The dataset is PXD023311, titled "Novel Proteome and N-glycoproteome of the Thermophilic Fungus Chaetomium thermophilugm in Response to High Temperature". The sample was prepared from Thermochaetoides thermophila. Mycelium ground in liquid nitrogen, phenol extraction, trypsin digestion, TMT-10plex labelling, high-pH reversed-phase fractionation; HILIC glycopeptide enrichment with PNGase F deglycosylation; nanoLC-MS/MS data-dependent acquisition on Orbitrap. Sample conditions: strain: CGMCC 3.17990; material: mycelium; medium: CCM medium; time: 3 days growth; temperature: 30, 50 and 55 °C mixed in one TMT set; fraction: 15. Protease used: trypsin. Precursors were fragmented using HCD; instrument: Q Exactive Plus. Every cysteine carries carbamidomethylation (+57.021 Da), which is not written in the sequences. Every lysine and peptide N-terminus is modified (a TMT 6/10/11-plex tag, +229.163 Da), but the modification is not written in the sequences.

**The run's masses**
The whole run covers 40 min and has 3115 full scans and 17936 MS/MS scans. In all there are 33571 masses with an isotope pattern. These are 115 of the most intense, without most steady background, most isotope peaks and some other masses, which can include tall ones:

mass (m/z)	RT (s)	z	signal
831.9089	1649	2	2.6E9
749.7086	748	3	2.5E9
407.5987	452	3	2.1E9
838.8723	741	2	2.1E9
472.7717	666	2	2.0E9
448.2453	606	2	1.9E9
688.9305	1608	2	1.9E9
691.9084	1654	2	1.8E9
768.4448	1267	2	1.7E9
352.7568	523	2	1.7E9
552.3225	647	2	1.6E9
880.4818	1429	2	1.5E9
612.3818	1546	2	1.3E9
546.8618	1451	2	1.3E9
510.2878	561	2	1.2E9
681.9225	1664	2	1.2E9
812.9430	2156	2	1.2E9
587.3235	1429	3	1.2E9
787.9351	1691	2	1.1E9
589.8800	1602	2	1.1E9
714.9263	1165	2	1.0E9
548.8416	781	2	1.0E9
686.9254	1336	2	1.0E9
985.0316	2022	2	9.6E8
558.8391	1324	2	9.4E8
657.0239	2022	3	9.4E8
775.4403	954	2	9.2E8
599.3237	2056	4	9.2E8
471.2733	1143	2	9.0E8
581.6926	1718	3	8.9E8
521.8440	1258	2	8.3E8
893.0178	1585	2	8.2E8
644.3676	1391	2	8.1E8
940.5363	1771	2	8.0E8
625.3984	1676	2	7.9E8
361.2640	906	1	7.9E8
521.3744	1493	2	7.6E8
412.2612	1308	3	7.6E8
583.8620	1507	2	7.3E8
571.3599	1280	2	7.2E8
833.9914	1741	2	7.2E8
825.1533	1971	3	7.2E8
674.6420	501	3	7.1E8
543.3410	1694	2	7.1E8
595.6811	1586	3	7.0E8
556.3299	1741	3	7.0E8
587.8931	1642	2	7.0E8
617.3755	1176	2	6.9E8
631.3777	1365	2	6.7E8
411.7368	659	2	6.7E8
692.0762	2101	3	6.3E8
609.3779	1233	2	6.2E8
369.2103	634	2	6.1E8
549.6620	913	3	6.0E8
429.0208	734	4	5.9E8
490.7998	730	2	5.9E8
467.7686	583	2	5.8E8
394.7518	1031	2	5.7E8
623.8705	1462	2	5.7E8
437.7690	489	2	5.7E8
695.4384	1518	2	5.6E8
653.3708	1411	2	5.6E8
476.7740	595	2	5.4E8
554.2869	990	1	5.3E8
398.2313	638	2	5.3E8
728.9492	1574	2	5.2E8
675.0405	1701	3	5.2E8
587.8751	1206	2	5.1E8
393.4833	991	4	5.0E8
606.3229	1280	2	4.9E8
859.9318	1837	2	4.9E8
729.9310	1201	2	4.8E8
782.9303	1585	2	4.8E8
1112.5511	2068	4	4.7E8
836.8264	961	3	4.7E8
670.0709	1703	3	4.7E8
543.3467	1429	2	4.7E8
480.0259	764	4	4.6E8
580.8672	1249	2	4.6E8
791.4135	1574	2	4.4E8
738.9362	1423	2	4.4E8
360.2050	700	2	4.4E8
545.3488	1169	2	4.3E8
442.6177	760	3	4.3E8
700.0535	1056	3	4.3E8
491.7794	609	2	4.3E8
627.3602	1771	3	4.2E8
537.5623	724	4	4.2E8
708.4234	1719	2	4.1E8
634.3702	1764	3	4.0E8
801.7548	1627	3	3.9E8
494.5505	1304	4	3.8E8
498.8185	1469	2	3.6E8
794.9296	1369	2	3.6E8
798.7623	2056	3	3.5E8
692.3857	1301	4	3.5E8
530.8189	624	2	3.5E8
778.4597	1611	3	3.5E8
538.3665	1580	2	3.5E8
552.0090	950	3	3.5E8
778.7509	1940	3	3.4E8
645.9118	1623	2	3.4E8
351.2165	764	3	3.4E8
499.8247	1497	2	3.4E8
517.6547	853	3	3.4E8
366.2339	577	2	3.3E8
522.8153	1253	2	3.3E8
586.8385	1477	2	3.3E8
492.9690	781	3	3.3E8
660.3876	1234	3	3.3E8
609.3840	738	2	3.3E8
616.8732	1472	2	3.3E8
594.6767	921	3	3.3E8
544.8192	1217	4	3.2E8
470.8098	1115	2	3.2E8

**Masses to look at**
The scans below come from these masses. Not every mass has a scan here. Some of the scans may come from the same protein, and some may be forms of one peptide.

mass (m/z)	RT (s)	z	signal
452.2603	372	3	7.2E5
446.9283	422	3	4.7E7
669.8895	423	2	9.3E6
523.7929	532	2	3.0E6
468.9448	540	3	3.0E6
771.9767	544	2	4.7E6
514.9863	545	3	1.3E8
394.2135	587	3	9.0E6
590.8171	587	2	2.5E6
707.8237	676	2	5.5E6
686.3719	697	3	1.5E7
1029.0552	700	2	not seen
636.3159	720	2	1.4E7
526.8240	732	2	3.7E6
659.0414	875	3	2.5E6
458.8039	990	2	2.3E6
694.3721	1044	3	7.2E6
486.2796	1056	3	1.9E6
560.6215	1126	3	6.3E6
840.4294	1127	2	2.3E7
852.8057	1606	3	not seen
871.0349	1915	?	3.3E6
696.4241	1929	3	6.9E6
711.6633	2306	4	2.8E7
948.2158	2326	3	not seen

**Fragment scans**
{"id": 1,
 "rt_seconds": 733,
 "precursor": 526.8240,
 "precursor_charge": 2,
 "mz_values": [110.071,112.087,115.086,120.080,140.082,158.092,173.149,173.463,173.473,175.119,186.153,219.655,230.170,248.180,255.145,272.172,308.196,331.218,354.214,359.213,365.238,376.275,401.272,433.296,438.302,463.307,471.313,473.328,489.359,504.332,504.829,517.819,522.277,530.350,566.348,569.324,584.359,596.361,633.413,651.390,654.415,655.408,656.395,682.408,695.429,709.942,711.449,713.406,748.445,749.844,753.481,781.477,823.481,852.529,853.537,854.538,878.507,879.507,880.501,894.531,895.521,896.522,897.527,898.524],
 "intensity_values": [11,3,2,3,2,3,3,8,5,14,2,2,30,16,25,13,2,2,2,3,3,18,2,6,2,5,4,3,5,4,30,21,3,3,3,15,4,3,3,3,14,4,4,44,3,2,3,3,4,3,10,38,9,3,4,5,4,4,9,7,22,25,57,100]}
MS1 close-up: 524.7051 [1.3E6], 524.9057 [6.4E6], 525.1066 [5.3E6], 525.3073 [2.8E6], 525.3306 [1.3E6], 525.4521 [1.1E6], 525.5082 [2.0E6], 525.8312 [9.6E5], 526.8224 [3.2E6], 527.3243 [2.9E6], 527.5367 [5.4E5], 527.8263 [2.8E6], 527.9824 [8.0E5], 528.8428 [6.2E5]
Peptide call: QVLNPPR (0.60)
Protein: Cyclin N-terminal domain-containing protein (CTHT_0032400, G0S564, Chaetomium thermophilum), if the peptide is right
What each peak is: immonium R-NH3 at 112.087 | y1-NH3 at 158.092 | y1 at 175.119 | whole tag at 230.170 | y2-NH3 at 255.145 | y2 at 272.172 | precursor-H2O 2+ at 517.819 | a5 at 753.481 | b5 at 781.477

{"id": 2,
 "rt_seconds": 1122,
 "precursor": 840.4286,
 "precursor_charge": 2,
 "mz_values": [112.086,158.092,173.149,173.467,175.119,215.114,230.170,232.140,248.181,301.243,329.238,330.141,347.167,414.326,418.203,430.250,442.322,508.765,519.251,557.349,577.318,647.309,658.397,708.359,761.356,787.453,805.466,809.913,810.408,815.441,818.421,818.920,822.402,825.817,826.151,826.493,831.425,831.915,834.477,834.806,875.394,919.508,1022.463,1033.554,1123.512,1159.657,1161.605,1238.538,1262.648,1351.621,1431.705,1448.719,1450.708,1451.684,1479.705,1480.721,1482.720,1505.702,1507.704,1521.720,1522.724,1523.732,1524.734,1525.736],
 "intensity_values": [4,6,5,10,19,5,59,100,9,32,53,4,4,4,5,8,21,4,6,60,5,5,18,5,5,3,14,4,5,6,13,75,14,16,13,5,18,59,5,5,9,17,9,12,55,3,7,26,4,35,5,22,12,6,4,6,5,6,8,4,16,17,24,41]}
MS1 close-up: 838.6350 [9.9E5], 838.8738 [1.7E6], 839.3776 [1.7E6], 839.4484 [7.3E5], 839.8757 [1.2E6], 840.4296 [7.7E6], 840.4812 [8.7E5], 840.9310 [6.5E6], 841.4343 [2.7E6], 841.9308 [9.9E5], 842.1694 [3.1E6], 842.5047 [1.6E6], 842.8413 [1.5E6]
Peptide call: VIDTFNNQTADGR (0.99)
Protein: RRM domain-containing protein (CTHT_0071590, G0SFP4, Chaetomium thermophilum)
What each peak is: immonium R-NH3 at 112.086 | y1-NH3 at 158.092 | y1 at 175.119 | y2-NH3 at 215.114 | whole tag at 230.170 | y2 at 232.140 | a1 at 301.243 | b1 at 329.238 | y3-NH3 at 330.141 | y3 at 347.167 | a2 at 414.326 | y4 at 418.203 | b2 at 442.322 | y5 at 519.251 | b3 at 557.349 | y6 at 647.309 | b4 at 658.397 | y7 at 761.356 | b5-H2O at 787.453 | b5 at 805.466 | precursor-H2O 2+ at 831.425 | precursor-NH3 2+ at 831.915 | y8 at 875.394 | b6 at 919.508 | y9 at 1022.463 | b7 at 1033.554 | y10 at 1123.512 | b8 at 1161.605 | y11 at 1238.538 | b9 at 1262.648 | y12 at 1351.621 | b11-NH3 at 1431.705 | b11 at 1448.719

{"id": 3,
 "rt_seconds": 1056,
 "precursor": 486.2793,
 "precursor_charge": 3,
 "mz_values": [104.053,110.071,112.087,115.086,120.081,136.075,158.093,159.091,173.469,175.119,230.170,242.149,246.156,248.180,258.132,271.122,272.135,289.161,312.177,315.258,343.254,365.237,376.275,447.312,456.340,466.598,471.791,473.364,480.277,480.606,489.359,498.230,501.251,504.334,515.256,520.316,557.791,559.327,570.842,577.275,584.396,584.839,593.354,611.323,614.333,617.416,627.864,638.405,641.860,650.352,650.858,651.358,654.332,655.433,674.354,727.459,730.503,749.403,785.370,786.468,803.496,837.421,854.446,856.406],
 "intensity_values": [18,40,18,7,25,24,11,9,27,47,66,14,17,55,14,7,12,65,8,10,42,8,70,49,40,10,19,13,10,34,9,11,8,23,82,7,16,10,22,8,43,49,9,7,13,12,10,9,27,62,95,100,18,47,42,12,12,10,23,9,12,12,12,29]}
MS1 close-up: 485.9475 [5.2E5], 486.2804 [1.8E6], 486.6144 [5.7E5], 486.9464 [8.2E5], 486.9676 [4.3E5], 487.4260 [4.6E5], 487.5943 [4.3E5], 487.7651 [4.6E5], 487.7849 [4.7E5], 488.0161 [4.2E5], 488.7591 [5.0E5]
Peptide call: LLQAMRPENR (0.99)
Protein: Uncharacterized protein (CTHT_0059050, G0SD59, Chaetomium thermophilum)
What each peak is: immonium M at 104.053 | immonium R-NH3 at 112.087 | y1-NH3 at 158.093 | y1 at 175.119 | whole tag at 230.170 | int. LQ at 242.149 | y4 2+ at 258.132 | y2-NH3 at 272.135 | y2 at 289.161 | a1 at 315.258 | b1 at 343.254 | b2 at 456.340 | b6 2+ at 471.791 | precursor-H2O 3+ at 480.277 | precursor-NH3 3+ at 480.606 | y4-NH3 at 498.230 | y8 2+ at 501.251 | y4 at 515.256 | b7 2+ at 520.316 | y9 2+ at 557.791 | b3 at 584.396 | b8 2+ at 584.839 | b4-NH3 at 638.405 | b9 2+ at 641.860 | y5-NH3 at 654.332 | b4 at 655.433 | y6-NH3 at 785.370 | b5 at 786.468 | y7-NH3 at 856.406

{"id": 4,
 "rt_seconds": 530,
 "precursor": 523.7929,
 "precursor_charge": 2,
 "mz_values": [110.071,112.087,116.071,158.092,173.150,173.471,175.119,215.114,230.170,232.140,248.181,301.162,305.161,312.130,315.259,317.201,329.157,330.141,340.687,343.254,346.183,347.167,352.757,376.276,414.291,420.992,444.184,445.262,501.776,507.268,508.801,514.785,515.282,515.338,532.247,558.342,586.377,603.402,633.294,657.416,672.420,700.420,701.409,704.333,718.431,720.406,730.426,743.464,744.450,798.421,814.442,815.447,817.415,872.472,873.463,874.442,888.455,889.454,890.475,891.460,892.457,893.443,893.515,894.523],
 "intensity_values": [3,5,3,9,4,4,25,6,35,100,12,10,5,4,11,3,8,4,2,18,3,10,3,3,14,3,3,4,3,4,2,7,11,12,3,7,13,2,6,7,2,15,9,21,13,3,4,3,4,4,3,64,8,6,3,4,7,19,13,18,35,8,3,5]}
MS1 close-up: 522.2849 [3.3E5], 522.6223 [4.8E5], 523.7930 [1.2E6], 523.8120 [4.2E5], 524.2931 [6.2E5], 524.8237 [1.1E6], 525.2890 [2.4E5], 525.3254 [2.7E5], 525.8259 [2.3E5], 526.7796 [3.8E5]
Peptide call: IATANN[+0.9840]GR (0.99)
Protein: NDT80 domain-containing protein (CTHT_0065380, G0SG81, Chaetomium thermophilum)
What each peak is: immonium R-NH3 at 112.087 | y1-NH3 at 158.092 | y1 at 175.119 | y2-NH3 at 215.114 | whole tag at 230.170 | y2 at 232.140 | a1 at 315.259 | y3-H2O at 329.157 | y3-NH3 at 330.141 | b1 at 343.254 | y3 at 347.167 | b2 at 414.291 | y4-NH3 at 444.184 | precursor-H2O 2+ at 514.785 | precursor-NH3 2+ at 515.282 | b3 at 515.338 | y5 at 532.247 | b4 at 586.377 | y6 at 633.294 | a5 at 672.420 | b5 at 700.420 | y7 at 704.333 | b6-NH3 at 798.421 | b6 at 815.447 | b7 at 872.472

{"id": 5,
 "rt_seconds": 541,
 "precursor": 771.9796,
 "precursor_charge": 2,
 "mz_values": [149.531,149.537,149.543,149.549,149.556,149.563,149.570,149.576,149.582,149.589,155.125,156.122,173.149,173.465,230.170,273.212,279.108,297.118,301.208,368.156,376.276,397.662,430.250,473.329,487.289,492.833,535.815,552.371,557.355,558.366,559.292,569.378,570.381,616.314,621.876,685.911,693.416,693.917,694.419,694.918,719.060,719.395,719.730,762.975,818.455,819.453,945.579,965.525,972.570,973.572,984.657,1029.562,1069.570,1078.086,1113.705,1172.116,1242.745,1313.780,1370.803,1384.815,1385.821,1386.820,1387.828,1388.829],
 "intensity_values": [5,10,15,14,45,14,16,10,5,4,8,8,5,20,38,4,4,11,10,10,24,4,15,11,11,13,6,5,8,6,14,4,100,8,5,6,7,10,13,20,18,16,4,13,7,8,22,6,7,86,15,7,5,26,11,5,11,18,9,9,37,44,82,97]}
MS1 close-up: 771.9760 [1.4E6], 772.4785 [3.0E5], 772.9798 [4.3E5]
Peptide call: AEEGKPPK (0.90)
Protein: 60S ribosomal protein L4-like protein (CTHT_0061540, G0SFC3, Chaetomium thermophilum)
What each peak is: whole tag at 230.170 | a1 at 273.212 | b1 at 301.208 | y1 at 376.276 | b2 at 430.250 | y2 at 473.329 | b5 2+ at 487.289 | y5 2+ at 492.833 | b6 2+ at 535.815 | y3-H2O at 552.371 | y6 2+ at 557.355 | b3 at 559.292 | y3 at 570.381 | b4 at 616.314 | y7 2+ at 621.876 | precursor-H2O 2+ at 762.975 | a5 at 945.579 | b5 at 973.572 | y5 at 984.657 | y6 at 1113.705 | y7 at 1242.745

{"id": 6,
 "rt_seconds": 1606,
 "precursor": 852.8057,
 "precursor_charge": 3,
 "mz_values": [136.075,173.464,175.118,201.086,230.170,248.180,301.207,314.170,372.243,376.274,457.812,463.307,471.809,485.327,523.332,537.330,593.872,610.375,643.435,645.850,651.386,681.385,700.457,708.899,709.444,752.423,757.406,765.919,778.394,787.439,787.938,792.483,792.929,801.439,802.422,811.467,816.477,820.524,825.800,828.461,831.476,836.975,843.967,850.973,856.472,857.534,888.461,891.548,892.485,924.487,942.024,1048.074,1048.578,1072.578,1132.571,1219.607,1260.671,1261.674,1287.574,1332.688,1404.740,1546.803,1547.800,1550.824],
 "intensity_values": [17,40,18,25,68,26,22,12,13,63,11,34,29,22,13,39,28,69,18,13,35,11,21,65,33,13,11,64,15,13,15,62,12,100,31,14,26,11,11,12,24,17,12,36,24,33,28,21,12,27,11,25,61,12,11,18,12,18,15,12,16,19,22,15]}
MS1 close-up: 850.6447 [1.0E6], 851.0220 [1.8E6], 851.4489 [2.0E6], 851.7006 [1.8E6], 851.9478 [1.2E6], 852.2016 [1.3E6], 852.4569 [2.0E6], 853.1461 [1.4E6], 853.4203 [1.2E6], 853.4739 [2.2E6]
Peptide call: KVQQMIDDNAVM[+15.9949]VFSK (0.99)
Protein: Glutaredoxin domain-containing protein (CTHT_0068860, G0SH63, Chaetomium thermophilum)
What each peak is: whole tag at 230.170 | y1 at 376.274 | y2 at 463.307 | b4 2+ at 471.809 | b5 2+ at 537.330 | b6 2+ at 593.872 | y3 at 610.375 | b7 2+ at 651.386 | b8 2+ at 708.899 | y4 at 709.444 | b9-NH3 2+ at 757.406 | b9 2+ at 765.919 | y5-CH4SO at 792.483 | b10-NH3 2+ at 792.929 | b10 2+ at 801.439 | precursor-CH4SO 3+ at 831.476 | b11 2+ at 850.973 | y5 at 856.472 | y6-CH4SO at 891.548 | b12 2+ at 924.487

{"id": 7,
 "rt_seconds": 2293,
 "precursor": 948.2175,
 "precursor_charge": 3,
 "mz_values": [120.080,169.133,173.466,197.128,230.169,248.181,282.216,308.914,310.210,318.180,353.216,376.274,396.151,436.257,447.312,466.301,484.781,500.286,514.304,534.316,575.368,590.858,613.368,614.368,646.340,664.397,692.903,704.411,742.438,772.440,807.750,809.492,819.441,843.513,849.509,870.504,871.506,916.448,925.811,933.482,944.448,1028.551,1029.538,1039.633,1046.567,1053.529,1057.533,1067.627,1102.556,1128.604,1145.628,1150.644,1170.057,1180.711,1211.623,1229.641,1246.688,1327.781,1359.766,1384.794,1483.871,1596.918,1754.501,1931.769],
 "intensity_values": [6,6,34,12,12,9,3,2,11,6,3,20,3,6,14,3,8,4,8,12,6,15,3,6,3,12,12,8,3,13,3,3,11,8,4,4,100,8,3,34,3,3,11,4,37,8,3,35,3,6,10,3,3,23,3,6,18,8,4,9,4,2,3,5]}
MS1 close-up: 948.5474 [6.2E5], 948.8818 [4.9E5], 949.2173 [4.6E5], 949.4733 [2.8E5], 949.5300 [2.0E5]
Peptide call: VGLDTGVPVIFGVLTVLNDEQAK (0.99)
Protein: 6,7-dimethyl-8-ribityllumazine synthase (CTHT_0010210, G0S0J2, Chaetomium thermophilum)
What each peak is: immonium F at 120.080 | int. VP-CO at 169.133 | int. VP at 197.128 | whole tag at 230.169 | int. PVI at 310.210 | int. IFG at 318.180 | int. GVPV at 353.216 | y1 at 376.274 | y2 at 447.312 | int. PVIFG at 514.304 | y3 at 575.368 | int. PVIFGV at 613.368 | b4 at 614.368 | y4 at 704.411 | b6 at 772.440 | y5 at 819.441 | a7 at 843.513 | b7 at 871.506 | y6-NH3 at 916.448 | y6 at 933.482 | y7-H2O at 1028.551 | y7-NH3 at 1029.538 | a9 at 1039.633 | y7 at 1046.567 | b9 at 1067.627 | y8-NH3 at 1128.604 | y8 at 1145.628 | b10 at 1180.711 | y9 at 1246.688 | b11 at 1327.781 | y10 at 1359.766 | b12 at 1384.794 | b13 at 1483.871

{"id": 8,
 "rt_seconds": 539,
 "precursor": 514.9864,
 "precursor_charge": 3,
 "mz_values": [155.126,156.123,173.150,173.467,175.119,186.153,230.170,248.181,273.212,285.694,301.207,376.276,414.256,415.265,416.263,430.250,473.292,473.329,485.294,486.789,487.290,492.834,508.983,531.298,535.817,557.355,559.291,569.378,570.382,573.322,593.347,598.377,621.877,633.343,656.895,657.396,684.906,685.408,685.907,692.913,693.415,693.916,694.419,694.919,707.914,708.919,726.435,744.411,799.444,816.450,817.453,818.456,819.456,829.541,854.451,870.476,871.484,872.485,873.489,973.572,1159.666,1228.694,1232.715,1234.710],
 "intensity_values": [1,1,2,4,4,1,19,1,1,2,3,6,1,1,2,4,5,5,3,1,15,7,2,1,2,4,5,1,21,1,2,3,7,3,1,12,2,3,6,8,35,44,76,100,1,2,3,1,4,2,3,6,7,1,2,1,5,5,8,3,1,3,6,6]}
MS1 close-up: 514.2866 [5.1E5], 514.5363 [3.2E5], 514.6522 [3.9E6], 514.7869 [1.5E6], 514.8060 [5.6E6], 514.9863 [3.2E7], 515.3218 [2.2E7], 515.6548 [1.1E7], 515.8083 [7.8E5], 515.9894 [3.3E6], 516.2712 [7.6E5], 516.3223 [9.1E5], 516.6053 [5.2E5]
Same neutral mass as scan 5, in a different charge state and at about the same time. The peaks in common include that scan's b5 2+, b6 2+, y1, y2, y3, y5 2+, y6 2+ and y7 2+.
Peptide call: AEEGKPPK (0.99)
Protein: 60S ribosomal protein L4-like protein (CTHT_0061540, G0SFC3, Chaetomium thermophilum)
What each peak is: whole tag at 230.170 | a1 at 273.212 | y3 2+ at 285.694 | b1 at 301.207 | y1 at 376.276 | b2 at 430.250 | y2 at 473.329 | b5 2+ at 487.290 | y5 2+ at 492.834 | precursor-H2O 3+ at 508.983 | a3 at 531.298 | b6 2+ at 535.817 | y6 2+ at 557.355 | b3 at 559.291 | y3 at 570.382 | y7 2+ at 621.877 | b5 at 973.572

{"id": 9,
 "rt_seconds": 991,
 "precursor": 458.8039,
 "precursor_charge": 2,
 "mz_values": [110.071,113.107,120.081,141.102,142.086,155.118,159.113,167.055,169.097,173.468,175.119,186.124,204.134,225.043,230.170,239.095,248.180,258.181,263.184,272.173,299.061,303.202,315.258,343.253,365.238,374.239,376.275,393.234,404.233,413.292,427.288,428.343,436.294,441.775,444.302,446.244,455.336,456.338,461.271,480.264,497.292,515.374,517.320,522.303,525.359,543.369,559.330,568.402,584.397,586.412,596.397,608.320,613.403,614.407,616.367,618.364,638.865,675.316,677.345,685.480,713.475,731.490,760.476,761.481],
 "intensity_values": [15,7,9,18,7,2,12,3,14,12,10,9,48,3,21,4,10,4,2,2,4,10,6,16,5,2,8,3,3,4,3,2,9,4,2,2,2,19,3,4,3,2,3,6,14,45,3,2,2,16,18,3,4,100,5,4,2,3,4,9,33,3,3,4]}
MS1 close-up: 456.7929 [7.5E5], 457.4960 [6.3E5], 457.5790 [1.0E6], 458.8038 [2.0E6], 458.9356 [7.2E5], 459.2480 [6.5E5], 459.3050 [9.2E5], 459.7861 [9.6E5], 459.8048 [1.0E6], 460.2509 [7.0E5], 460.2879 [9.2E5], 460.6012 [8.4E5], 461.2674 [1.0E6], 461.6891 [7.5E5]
Peptide call: no confident match

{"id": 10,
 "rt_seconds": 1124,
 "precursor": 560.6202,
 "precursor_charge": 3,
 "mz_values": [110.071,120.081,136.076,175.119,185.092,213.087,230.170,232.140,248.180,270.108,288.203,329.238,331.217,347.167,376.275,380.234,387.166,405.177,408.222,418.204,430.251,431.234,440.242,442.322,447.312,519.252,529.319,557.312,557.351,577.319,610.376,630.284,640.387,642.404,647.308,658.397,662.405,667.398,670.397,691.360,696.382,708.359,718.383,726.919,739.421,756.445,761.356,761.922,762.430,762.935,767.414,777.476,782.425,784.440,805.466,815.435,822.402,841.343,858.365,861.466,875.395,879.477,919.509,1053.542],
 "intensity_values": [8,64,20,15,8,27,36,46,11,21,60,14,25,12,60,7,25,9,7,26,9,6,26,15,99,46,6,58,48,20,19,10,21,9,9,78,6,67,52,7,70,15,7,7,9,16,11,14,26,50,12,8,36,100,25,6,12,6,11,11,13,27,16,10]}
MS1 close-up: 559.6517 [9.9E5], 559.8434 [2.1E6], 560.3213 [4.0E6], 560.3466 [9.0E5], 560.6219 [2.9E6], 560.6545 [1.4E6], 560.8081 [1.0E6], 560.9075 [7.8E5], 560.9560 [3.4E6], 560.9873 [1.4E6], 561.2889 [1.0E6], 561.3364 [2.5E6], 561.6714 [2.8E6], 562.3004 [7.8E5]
The same neutral mass as scan 2, at another charge and at about the same time. Recurring here: that scan's y1, y2, y3, y4, y5, y6, y7 and y8.
Peptide call: VIDTFNNQTADGR (0.99)
Protein: RRM domain-containing protein (CTHT_0071590, G0SFP4, Chaetomium thermophilum)
What each peak is: immonium F at 120.081 | y1 at 175.119 | whole tag at 230.170 | y2 at 232.140 | b1 at 329.238 | y3 at 347.167 | y4 at 418.204 | b2 at 442.322 | y5 at 519.252 | b3 at 557.351 | y6-NH3 at 630.284 | b4-H2O at 640.387 | y6 at 647.308 | b4 at 658.397 | y7 at 761.356 | b5 at 805.466 | y8-NH3 at 858.365 | y8 at 875.395 | b6 at 919.509

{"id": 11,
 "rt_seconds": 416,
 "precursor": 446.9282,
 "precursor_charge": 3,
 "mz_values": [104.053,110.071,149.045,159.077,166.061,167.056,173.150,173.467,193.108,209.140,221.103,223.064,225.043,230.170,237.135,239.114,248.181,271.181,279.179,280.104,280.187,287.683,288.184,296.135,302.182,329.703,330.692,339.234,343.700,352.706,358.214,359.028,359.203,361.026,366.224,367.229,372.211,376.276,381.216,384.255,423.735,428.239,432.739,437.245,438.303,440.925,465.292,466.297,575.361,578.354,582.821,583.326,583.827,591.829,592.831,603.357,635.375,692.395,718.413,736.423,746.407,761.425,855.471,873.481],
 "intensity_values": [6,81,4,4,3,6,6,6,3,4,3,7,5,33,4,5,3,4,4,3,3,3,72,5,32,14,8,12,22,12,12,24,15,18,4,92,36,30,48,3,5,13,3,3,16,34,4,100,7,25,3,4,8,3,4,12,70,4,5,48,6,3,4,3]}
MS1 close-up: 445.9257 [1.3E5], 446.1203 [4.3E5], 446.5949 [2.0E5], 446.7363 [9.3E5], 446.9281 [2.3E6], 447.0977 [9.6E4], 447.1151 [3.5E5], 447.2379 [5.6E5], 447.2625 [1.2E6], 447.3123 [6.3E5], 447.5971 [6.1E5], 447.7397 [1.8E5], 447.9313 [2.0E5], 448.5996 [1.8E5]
Peptide call: HVHTGMAK (0.99)
Protein: 60S ribosomal protein L4-like protein (CTHT_0061540, G0SFC3, Chaetomium thermophilum)
What each peak is: immonium M at 104.053 | immonium H at 110.071 | int. TG at 159.077 | int. VH-CO at 209.140 | int. HT-H2O at 221.103 | whole tag at 230.170 | int. VH at 237.135 | int. HT at 239.114 | int. HTG at 296.135 | b3 2+ at 302.182 | a1 at 339.234 | b4-H2O 2+ at 343.700 | b4 2+ at 352.706 | b1 at 367.229 | b5-H2O 2+ at 372.211 | y1 at 376.276 | b5 2+ at 381.216 | y6-H2O 2+ at 428.239 | y6 2+ at 437.245 | a2 at 438.303 | precursor-H2O 3+ at 440.925 | b2 at 466.297 | a3 at 575.361 | y3 at 578.354 | b3 at 603.357 | y4 at 635.375 | y5-H2O at 718.413 | y5 at 736.423 | b5 at 761.425 | y6-H2O at 855.471 | y6 at 873.481

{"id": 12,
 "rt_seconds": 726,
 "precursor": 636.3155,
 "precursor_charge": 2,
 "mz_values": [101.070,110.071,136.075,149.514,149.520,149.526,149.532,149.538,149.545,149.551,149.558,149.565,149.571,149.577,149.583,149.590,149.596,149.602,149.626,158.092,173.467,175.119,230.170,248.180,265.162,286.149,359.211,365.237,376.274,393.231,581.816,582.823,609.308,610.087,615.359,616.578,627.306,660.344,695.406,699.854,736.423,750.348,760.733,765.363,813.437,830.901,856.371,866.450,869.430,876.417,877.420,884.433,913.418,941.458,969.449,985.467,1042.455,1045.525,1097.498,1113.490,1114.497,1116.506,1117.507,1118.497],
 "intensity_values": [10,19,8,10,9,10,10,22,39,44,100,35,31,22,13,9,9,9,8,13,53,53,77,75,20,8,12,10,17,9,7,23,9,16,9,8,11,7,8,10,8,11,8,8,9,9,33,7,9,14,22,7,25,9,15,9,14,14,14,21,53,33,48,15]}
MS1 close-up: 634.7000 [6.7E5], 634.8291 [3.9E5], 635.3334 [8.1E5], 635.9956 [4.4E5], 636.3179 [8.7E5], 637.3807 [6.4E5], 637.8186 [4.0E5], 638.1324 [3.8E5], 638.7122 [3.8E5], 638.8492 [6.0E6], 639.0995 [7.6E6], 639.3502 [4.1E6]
Peptide call: EYSSCLQR (0.99)
Protein: Putative N-acetylglucosaminyl-phosphatidylinositol protein (CTHT_0016390, G0S290, Chaetomium thermophilum)
What each peak is: immonium Q at 101.070 | immonium Y at 136.075 | y1-NH3 at 158.092 | y1 at 175.119 | whole tag at 230.170 | y2-NH3 at 286.149 | b1 at 359.211 | b3 at 609.308 | precursor-H2O 2+ at 627.306 | y6 at 750.348 | b5 at 856.371 | y7 at 913.418 | a6 at 941.458 | b6 at 969.449 | b7 at 1097.498

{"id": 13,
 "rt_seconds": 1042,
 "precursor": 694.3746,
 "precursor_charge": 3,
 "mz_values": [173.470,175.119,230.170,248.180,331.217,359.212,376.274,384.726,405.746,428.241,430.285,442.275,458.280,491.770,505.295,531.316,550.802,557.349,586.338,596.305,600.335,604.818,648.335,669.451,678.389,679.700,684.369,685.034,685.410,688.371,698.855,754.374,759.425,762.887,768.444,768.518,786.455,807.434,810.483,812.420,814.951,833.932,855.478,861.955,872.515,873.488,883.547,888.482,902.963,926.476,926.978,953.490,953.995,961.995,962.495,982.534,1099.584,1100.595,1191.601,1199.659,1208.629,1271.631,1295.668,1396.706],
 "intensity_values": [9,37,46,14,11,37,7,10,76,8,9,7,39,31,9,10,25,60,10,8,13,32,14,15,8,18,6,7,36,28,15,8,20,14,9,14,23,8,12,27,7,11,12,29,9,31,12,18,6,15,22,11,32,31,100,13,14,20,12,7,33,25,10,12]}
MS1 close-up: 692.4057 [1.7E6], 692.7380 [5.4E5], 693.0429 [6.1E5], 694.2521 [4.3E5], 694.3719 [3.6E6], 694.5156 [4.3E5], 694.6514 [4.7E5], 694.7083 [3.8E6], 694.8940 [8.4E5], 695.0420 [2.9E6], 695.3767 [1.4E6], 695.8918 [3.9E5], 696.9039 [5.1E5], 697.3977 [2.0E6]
Peptide call: EVVQTSPEGDKFMR (0.99)
Protein: Sm domain-containing protein (CTHT_0032950, G0S5H2, Chaetomium thermophilum)
What each peak is: y1 at 175.119 | whole tag at 230.170 | a1 at 331.217 | b1 at 359.212 | y4 2+ at 405.746 | a2 at 430.285 | b2 at 458.280 | y6 2+ at 491.770 | b3 at 557.349 | y8-NH3 2+ at 596.305 | y8 2+ at 604.818 | y9 2+ at 648.335 | b4 at 685.410 | precursor-H2O 3+ at 688.371 | y10 2+ at 698.855 | y11-NH3 2+ at 754.374 | y11 2+ at 762.887 | b5-H2O at 768.444 | b5 at 786.455 | y4 at 810.483 | y12 2+ at 812.420 | b11 2+ at 814.951 | b6-H2O at 855.478 | y13 2+ at 861.955 | b6 at 873.488 | b12 2+ at 888.482 | b13 2+ at 953.995 | y6 at 982.534 | b8 at 1099.584 | y8-NH3 at 1191.601 | y8 at 1208.629 | b10 at 1271.631 | y9 at 1295.668 | y10 at 1396.706

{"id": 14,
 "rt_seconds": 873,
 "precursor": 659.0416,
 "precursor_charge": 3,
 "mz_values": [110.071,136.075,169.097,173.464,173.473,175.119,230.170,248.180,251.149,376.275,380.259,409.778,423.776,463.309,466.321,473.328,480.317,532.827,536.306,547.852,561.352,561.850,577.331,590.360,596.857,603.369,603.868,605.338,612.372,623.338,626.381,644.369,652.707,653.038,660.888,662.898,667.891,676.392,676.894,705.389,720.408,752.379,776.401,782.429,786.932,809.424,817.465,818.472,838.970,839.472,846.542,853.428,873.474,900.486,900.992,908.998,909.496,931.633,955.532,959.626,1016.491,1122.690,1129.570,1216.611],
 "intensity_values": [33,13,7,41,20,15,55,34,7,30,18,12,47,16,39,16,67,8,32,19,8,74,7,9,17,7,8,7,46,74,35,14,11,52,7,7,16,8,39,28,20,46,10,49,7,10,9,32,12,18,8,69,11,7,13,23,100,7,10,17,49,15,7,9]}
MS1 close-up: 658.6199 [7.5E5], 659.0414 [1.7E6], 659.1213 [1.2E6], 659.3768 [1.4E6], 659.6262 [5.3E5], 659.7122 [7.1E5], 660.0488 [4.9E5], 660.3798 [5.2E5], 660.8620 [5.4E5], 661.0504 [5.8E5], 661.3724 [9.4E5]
Peptide call: KATSLYTESCK (0.99)
Protein: Exocyst complex protein EXO70 (CTHT_0034090, G0S641, Chaetomium thermophilum)
What each peak is: immonium Y at 136.075 | whole tag at 230.170 | y1 at 376.275 | b3 2+ at 380.259 | b4 2+ at 423.776 | b5 2+ at 480.317 | y2 at 536.306 | b6 2+ at 561.850 | b7-H2O 2+ at 603.369 | b7-H2O 2+ isotope at 603.868 | b7 2+ at 612.372 | y3 at 623.338 | precursor-H2O 3+ at 653.038 | b8-H2O 2+ at 667.891 | b8 2+ at 676.894 | b9 2+ at 720.408 | y4 at 752.379 | b4 at 846.542 | y5 at 853.428 | a5 at 931.633 | b5 at 959.626 | y6 at 1016.491 | b6 at 1122.690 | y7 at 1129.570 | y8 at 1216.611

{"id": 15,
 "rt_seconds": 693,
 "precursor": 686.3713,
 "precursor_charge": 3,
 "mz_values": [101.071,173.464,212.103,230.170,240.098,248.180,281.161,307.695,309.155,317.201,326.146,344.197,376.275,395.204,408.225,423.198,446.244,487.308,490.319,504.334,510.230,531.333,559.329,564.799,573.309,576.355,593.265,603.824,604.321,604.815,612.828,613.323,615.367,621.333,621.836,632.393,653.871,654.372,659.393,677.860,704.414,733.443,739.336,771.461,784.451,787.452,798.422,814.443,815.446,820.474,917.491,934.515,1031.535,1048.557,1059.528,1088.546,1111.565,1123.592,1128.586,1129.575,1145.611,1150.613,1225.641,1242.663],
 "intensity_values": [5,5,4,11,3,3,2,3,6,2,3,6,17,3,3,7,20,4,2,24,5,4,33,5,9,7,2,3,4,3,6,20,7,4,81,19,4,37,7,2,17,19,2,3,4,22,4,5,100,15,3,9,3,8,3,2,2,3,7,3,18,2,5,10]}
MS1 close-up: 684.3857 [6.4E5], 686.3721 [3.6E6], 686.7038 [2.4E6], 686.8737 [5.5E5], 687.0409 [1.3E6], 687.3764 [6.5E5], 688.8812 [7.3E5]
Peptide call: SELQQPPNNSTQQK (0.99)
Protein: RRM domain-containing protein (CTHT_0071590, G0SFP4, Chaetomium thermophilum)
What each peak is: immonium Q at 101.071 | int. PN at 212.103 | whole tag at 230.170 | int. PPN at 309.155 | b1 at 317.201 | int. PNN at 326.146 | y1 at 376.275 | int. PPNN at 423.198 | b2 at 446.244 | y2-NH3 at 487.308 | y2 at 504.334 | int. PPNNS at 510.230 | a3 at 531.333 | b3 at 559.329 | y8-NH3 2+ at 564.799 | y8 2+ at 573.309 | y9-H2O 2+ at 612.828 | y9-NH3 2+ at 613.323 | y3-NH3 at 615.367 | y9 2+ at 621.836 | y3 at 632.393 | y4 at 733.443 | a5 at 787.452 | b5-NH3 at 798.422 | b5 at 815.446 | y5 at 820.474 | y6-NH3 at 917.491 | y6 at 934.515 | y7-NH3 at 1031.535 | y7 at 1048.557 | b8 at 1123.592 | y8-NH3 at 1128.586 | y8 at 1145.611 | y9-NH3 at 1225.641 | y9 at 1242.663

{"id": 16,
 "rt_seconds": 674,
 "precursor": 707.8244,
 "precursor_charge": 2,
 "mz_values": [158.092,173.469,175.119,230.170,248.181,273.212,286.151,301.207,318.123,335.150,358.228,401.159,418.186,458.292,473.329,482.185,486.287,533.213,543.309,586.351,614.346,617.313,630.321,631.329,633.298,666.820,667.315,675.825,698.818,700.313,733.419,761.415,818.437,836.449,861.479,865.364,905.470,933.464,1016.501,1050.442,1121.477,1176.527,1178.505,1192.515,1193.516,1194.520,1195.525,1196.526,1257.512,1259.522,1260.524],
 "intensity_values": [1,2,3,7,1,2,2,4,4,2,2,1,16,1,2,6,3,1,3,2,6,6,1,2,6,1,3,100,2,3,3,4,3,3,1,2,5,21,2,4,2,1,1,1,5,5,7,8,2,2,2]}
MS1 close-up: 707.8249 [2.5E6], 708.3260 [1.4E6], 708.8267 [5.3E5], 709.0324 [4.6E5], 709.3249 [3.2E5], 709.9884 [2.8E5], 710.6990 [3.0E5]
Peptide call: AGQGAFGN[+0.9840]M[+15.9949]CR (0.99)
Protein: 60S ribosomal protein L4-like protein (CTHT_0061540, G0SFC3, Chaetomium thermophilum)
What each peak is: y1-NH3 at 158.092 | y1 at 175.119 | whole tag at 230.170 | a1 at 273.212 | b1 at 301.207 | y2-NH3 at 318.123 | y2 at 335.150 | b2 at 358.228 | y6 2+ at 401.159 | y3-CH4SO at 418.186 | a3 at 458.292 | y3 at 482.185 | b3 at 486.287 | y4-CH4SO at 533.213 | b4 at 543.309 | a5 at 586.351 | b5 at 614.346 | precursor-CH4SO 2+ at 675.825 | precursor-H2O 2+ at 698.818 | a6 at 733.419 | b6 at 761.415 | b7 at 818.437 | y8-CH4SO at 865.364 | a8 at 905.470 | b8 at 933.464 | b9-CH4SO at 1016.501 | y10-CH4SO at 1050.442 | b10-CH4SO at 1176.527

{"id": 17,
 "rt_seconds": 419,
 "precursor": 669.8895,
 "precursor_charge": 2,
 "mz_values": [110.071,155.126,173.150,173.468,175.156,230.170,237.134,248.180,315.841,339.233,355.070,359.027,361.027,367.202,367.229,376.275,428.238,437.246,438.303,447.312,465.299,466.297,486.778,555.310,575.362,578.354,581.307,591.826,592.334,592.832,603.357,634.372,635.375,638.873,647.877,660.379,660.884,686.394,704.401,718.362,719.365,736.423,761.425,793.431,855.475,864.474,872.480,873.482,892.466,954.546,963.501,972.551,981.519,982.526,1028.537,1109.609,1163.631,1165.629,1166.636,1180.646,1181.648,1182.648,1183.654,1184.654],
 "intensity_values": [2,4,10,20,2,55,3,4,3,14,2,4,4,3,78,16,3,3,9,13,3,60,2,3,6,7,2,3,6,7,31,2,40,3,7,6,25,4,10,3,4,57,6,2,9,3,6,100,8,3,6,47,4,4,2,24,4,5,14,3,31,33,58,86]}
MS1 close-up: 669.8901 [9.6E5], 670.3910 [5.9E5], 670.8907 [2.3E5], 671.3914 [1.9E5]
Same neutral mass as scan 11, in a different charge state and at about the same time. Shared peaks include that scan's b3, b5, y1, y3, y4, y5, y6 and y6 2+.
Peptide call: HVHTGMAK (0.99)
Protein: 60S ribosomal protein L4-like protein (CTHT_0061540, G0SFC3, Chaetomium thermophilum)
What each peak is: immonium H at 110.071 | whole tag at 230.170 | int. VH at 237.134 | a1 at 339.233 | b1 at 367.229 | y1 at 376.275 | y6-H2O 2+ at 428.238 | y6 2+ at 437.246 | a2 at 438.303 | y2 at 447.312 | b2 at 466.297 | y7 2+ at 486.778 | a3 at 575.362 | y3 at 578.354 | b3 at 603.357 | y4 at 635.375 | precursor-H2O 2+ at 660.884 | b4-H2O at 686.394 | b4 at 704.401 | y5 at 736.423 | b5 at 761.425 | y6-H2O at 855.475 | a6 at 864.474 | y6 at 873.482 | b6 at 892.466 | y7-H2O at 954.546 | b7 at 963.501 | y7 at 972.551

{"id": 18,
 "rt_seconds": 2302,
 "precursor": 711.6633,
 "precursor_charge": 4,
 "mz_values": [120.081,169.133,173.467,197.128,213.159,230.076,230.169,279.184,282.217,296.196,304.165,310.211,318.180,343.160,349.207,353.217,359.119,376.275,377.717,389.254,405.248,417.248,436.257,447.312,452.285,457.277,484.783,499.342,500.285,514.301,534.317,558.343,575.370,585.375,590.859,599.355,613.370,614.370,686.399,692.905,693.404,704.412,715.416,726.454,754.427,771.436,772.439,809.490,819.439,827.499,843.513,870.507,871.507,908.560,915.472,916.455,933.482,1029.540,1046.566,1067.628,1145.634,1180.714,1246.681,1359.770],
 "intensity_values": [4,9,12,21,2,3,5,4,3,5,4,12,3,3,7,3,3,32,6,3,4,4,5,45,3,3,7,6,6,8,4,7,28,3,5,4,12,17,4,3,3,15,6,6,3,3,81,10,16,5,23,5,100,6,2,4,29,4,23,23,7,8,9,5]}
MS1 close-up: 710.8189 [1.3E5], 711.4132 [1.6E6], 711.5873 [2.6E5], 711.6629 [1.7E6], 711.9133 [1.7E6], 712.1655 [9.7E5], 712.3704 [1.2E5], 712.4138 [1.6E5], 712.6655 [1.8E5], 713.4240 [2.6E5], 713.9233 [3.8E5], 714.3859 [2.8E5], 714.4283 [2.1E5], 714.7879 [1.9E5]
Peptide call: VGLDTGVPVIFGVLTVLNDEQAK as its M+1 isotope (0.99)
Protein: 6,7-dimethyl-8-ribityllumazine synthase (CTHT_0010210, G0S0J2, Chaetomium thermophilum)
What each peak is: immonium F at 120.081 | int. VP-CO at 169.133 | int. VP at 197.128 | int. VI at 213.159 | int. ND at 230.076 | whole tag at 230.169 | int. VPV at 296.196 | int. FGV at 304.165 | int. PVI at 310.211 | int. IFG at 318.180 | int. LND at 343.160 | int. GVPV at 353.217 | int. NDE at 359.119 | y1 at 376.275 | int. VIFG at 417.248 | y2 at 447.312 | int. PVIF at 457.277 | b3 at 499.342 | int. PVIFG at 514.301 | y3-NH3 at 558.343 | y3 at 575.370 | int. PVIFGV at 613.370 | b4 at 614.370 | y4-H2O at 686.399 | y4 at 704.412 | b5 at 715.416 | b6-H2O at 754.427 | b6 at 772.439 | y5 at 819.439 | a7 at 843.513 | b7 at 871.507 | y6-H2O at 915.472 | y6-NH3 at 916.455 | y6 at 933.482 | y7-NH3 at 1029.540 | y7 at 1046.566 | b9 at 1067.628 | y8 at 1145.634 | b10 at 1180.714 | y9 at 1246.681 | y10 at 1359.770

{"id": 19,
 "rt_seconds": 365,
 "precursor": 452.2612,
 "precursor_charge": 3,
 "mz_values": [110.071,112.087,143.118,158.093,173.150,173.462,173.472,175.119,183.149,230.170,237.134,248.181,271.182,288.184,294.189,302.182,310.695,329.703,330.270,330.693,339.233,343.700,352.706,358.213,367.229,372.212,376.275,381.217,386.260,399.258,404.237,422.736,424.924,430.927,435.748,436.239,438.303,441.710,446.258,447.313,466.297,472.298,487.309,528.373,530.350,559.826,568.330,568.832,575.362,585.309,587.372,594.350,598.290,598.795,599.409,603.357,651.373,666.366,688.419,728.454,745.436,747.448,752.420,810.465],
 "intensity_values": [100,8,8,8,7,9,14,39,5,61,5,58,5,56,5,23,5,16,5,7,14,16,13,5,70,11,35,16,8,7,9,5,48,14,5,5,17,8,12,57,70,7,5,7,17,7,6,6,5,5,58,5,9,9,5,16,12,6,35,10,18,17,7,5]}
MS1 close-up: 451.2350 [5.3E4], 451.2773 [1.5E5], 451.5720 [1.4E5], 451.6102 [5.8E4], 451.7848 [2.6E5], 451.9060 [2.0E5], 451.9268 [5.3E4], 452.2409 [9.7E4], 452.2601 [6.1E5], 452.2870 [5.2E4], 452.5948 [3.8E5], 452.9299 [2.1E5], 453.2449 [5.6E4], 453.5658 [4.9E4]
Relative to scan 17, the neutral mass is about 16.00 Da heavier. The peaks in common include scan 17's b1, b2, b3, y1 and y2. Shifted by that mass: that scan's y3 to 594.350, y4 to 651.373, y5 to 752.420.
Peptide call: HVHTGM[+15.9949]AK (0.99)
Protein: 60S ribosomal protein L4-like protein (CTHT_0061540, G0SFC3, Chaetomium thermophilum)
What each peak is: immonium H at 110.071 | whole tag at 230.170 | int. VH at 237.134 | b3 2+ at 302.182 | a1 at 339.233 | b4-H2O 2+ at 343.700 | b4 2+ at 352.706 | b1 at 367.229 | b5-H2O 2+ at 372.212 | y1 at 376.275 | b5 2+ at 381.217 | precursor-CH4SO 3+ at 430.927 | y6-H2O 2+ at 436.239 | a2 at 438.303 | precursor-H2O 3+ at 446.258 | y2 at 447.313 | b2 at 466.297 | y3-CH4SO at 530.350 | a3 at 575.362 | y4-CH4SO at 587.372 | y3 at 594.350 | b3 at 603.357 | y4 at 651.373 | y5-CH4SO at 688.419 | y5 at 752.420

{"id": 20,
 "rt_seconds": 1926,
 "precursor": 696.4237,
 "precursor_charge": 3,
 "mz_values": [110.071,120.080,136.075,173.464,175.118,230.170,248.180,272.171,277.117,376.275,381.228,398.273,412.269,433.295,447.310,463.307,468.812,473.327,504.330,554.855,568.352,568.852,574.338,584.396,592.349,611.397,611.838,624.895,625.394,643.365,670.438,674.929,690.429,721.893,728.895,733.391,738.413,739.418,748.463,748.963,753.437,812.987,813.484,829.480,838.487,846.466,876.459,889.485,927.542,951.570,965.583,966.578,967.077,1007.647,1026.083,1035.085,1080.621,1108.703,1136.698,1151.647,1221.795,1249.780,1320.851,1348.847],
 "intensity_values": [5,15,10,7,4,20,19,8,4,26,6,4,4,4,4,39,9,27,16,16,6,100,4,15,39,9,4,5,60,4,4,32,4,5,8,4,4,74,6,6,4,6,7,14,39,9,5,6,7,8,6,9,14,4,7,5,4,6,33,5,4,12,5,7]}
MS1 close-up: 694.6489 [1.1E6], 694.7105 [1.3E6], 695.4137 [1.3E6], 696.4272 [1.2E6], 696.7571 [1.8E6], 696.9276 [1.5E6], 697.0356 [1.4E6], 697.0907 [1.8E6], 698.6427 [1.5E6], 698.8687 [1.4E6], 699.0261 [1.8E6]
Peptide call: QRPIVIAEIVFESK (0.90); else RQPIVIAEIVFESK (0.10)
Two adjacent residues could be the other way round.
Protein: RRM domain-containing protein (CTHT_0071590, G0SFP4, Chaetomium thermophilum)
What each peak is, taking the likeliest candidate: immonium F at 120.080 | whole tag at 230.170 | int. FE at 277.117 | y1 at 376.275 | b5 2+ at 412.269 | y2 at 463.307 | b6 2+ at 468.812 | b7 2+ at 504.330 | b8 2+ at 568.852 | y3-H2O at 574.338 | y3 at 592.349 | b9 2+ at 625.394 | b10 2+ at 674.929 | y4 at 739.418 | b11 2+ at 748.463 | b11 2+ isotope at 748.963 | b12 2+ at 812.987 | b12 2+ isotope at 813.484 | y5 at 838.487 | y6 at 951.570 | b7 at 1007.647 | y7 at 1080.621 | a8 at 1108.703 | b8 at 1136.698 | y8 at 1151.647 | b9 at 1249.780 | a10 at 1320.851 | b10 at 1348.847

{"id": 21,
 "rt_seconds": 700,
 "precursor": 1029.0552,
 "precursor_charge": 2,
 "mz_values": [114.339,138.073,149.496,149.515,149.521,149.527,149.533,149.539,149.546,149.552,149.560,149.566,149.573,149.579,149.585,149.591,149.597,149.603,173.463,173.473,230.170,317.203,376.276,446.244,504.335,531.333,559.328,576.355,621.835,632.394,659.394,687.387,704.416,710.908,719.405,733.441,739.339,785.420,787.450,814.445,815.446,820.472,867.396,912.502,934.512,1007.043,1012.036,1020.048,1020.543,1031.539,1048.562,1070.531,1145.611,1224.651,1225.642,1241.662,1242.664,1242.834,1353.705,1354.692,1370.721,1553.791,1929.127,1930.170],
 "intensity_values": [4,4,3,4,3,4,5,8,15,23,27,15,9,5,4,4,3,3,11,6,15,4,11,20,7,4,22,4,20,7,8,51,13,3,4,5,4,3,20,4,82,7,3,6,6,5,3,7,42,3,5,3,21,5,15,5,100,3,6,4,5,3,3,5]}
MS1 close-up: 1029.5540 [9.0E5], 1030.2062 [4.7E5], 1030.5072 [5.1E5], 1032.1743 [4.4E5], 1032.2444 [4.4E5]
The same neutral mass as scan 15, at another charge and at about the same time. The peaks in common include scan 15's y3, y4, y5, y6, y7, y8, y9 and y9 2+.
Peptide call: SELQQPPNNSTQQK (0.99)
Protein: RRM domain-containing protein (CTHT_0071590, G0SFP4, Chaetomium thermophilum)
What each peak is: whole tag at 230.170 | b1 at 317.203 | y1 at 376.276 | b2 at 446.244 | y2 at 504.335 | a3 at 531.333 | b3 at 559.328 | y9 2+ at 621.835 | y3 at 632.394 | a4 at 659.394 | b4 at 687.387 | y4 at 733.441 | a5 at 787.450 | b5 at 815.446 | y5 at 820.472 | b6 at 912.502 | y6 at 934.512 | precursor-H2O 2+ at 1020.048 | precursor-NH3 2+ at 1020.543 | y7-NH3 at 1031.539 | y7 at 1048.562 | y8 at 1145.611 | y9-H2O at 1224.651 | y9-NH3 at 1225.642 | y9 at 1242.664 | y10-NH3 at 1353.705 | y10 at 1370.721

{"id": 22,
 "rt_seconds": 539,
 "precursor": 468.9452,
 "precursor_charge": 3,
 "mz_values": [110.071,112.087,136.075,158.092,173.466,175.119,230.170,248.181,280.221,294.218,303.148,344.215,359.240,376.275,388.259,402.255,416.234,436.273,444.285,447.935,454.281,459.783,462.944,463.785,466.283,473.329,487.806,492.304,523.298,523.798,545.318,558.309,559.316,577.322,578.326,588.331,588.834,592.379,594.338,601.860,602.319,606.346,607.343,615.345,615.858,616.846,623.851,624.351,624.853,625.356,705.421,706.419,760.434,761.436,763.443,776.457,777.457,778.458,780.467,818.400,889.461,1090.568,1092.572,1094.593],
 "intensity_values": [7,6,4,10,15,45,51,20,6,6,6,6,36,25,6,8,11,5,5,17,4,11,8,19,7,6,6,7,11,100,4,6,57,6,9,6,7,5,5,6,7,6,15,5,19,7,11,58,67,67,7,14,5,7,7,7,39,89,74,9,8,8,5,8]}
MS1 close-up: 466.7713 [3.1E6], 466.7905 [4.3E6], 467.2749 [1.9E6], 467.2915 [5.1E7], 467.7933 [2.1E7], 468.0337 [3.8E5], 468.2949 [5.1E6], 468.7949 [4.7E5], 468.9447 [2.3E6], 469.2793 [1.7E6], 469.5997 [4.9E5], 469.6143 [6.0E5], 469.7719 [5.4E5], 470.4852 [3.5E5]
Peptide call: KSEQDALR (0.99)
Protein: Putative phosphoinositide binding protein (CTHT_0051170, G0SDB4, Chaetomium thermophilum)
What each peak is: immonium R-NH3 at 112.087 | y1-NH3 at 158.092 | y1 at 175.119 | whole tag at 230.170 | b1 2+ at 294.218 | y3 at 359.240 | b3 2+ at 402.255 | precursor-H2O 3+ at 462.944 | b4 2+ at 466.283 | b5 2+ at 523.798 | b6 2+ at 559.316 | y5 at 602.319 | b7-NH3 2+ at 607.343 | b7 2+ at 615.858 | y7 at 818.400

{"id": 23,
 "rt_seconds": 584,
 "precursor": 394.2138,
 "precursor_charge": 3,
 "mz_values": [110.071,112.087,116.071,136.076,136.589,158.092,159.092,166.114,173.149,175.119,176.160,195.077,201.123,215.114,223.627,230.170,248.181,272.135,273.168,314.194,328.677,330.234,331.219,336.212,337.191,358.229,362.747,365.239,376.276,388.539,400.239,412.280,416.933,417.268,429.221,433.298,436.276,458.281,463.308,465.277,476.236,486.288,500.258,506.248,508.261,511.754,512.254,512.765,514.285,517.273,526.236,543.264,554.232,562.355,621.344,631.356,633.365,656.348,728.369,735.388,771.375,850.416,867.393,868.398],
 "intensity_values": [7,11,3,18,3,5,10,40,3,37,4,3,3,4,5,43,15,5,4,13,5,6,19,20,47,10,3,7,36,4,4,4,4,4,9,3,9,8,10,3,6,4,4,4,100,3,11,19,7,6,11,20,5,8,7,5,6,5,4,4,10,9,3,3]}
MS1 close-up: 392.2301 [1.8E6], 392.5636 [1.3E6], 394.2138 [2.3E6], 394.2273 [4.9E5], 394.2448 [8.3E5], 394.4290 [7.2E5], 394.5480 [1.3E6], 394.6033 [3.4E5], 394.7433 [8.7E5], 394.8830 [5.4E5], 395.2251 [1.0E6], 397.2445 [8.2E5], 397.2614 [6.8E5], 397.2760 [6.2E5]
Peptide call: YDLNDRR (0.99)
Protein: GTP-binding protein (CTHT_0008620, G0S038, Chaetomium thermophilum)
What each peak is: immonium R-NH3 at 112.087 | immonium Y at 136.076 | y1-NH3 at 158.092 | y2 2+ at 166.114 | y1 at 175.119 | y3-NH3 2+ at 215.114 | y3 2+ at 223.627 | whole tag at 230.170 | y4-NH3 2+ at 272.135 | y2-NH3 at 314.194 | y5-NH3 2+ at 328.677 | y2 at 331.219 | y5 2+ at 337.191 | a1 at 365.239 | precursor-NH3 3+ at 388.539 | y3-NH3 at 429.221 | b2 at 508.261 | y4-NH3 at 543.264 | b3 at 621.344 | y5-NH3 at 656.348 | b4 at 735.388 | y6-NH3 at 771.375 | b5 at 850.416

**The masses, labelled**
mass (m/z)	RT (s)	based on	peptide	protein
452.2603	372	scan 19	HVHTGM[+15.9949]AK	60S ribosomal protein L4-like protein (G0SFC3)
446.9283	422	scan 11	HVHTGMAK	60S ribosomal protein L4-like protein (G0SFC3)
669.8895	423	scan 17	HVHTGMAK	60S ribosomal protein L4-like protein (G0SFC3)
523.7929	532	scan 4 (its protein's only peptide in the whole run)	IATANN[+0.9840]GR	NDT80 domain-containing protein (G0SG81) (rests on one peptide)
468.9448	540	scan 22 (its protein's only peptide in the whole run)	KSEQDALR	Putative phosphoinositide binding protein (G0SDB4) (rests on one peptide)
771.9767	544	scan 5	AEEGKPPK	60S ribosomal protein L4-like protein (G0SFC3)
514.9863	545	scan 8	AEEGKPPK	60S ribosomal protein L4-like protein (G0SFC3)
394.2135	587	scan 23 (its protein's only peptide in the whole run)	YDLNDRR	GTP-binding protein (G0S038) (rests on one peptide)
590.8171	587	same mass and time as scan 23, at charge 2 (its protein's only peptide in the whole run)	YDLNDRR	GTP-binding protein (G0S038) (rests on one peptide)
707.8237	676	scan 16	AGQGAFGN[+0.9840]M[+15.9949]CR	60S ribosomal protein L4-like protein (G0SFC3)
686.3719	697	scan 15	SELQQPPNNSTQQK	RRM domain-containing protein (G0SFP4)
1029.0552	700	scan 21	SELQQPPNNSTQQK	RRM domain-containing protein (G0SFP4)
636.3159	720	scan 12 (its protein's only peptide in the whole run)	EYSSCLQR	Putative N-acetylglucosaminyl-phosphatidylinositol protein (G0S290) (rests on one peptide)
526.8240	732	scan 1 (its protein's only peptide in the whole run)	QVLNPPR (uncertain)	Cyclin N-terminal domain-containing protein (G0S564), if the peptide is right (rests on one peptide)
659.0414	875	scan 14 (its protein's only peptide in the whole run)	KATSLYTESCK	Exocyst complex protein EXO70 (G0S641) (rests on one peptide)
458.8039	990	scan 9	unknown	-
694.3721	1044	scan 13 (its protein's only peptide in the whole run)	EVVQTSPEGDKFMR	Sm domain-containing protein (G0S5H2) (rests on one peptide)
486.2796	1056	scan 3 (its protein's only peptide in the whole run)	LLQAMRPENR	Uncharacterized protein (G0SD59) (rests on one peptide)
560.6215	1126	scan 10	VIDTFNNQTADGR	RRM domain-containing protein (G0SFP4)
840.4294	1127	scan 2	VIDTFNNQTADGR	RRM domain-containing protein (G0SFP4)
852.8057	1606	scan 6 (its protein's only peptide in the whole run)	KVQQMIDDNAVM[+15.9949]VFSK	Glutaredoxin domain-containing protein (G0SH63) (rests on one peptide)
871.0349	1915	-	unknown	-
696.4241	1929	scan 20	QRPIVIAEIVFESK	RRM domain-containing protein (G0SFP4)
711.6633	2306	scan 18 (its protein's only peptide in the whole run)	VGLDTGVPVIFGVLTVLNDEQAK as its M+1 isotope	6,7-dimethyl-8-ribityllumazine synthase (G0S0J2) (rests on one peptide)
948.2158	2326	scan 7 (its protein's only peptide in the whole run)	VGLDTGVPVIFGVLTVLNDEQAK	6,7-dimethyl-8-ribityllumazine synthase (G0S0J2) (rests on one peptide)

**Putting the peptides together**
- Scans 2, 10, 15, 20 and 21: 3 peptides of RRM domain-containing protein (CTHT_0071590, G0SFP4, Chaetomium thermophilum). These scans cover residues 120-133, 206-219 and 225-237 of its 306 residues.
- Scans 5, 8, 11, 16, 17 and 19: 3 peptides of 60S ribosomal protein L4-like protein (CTHT_0061540, G0SFC3, Chaetomium thermophilum). These scans cover residues 38-45, 86-96 and 346-353 of its 365 residues.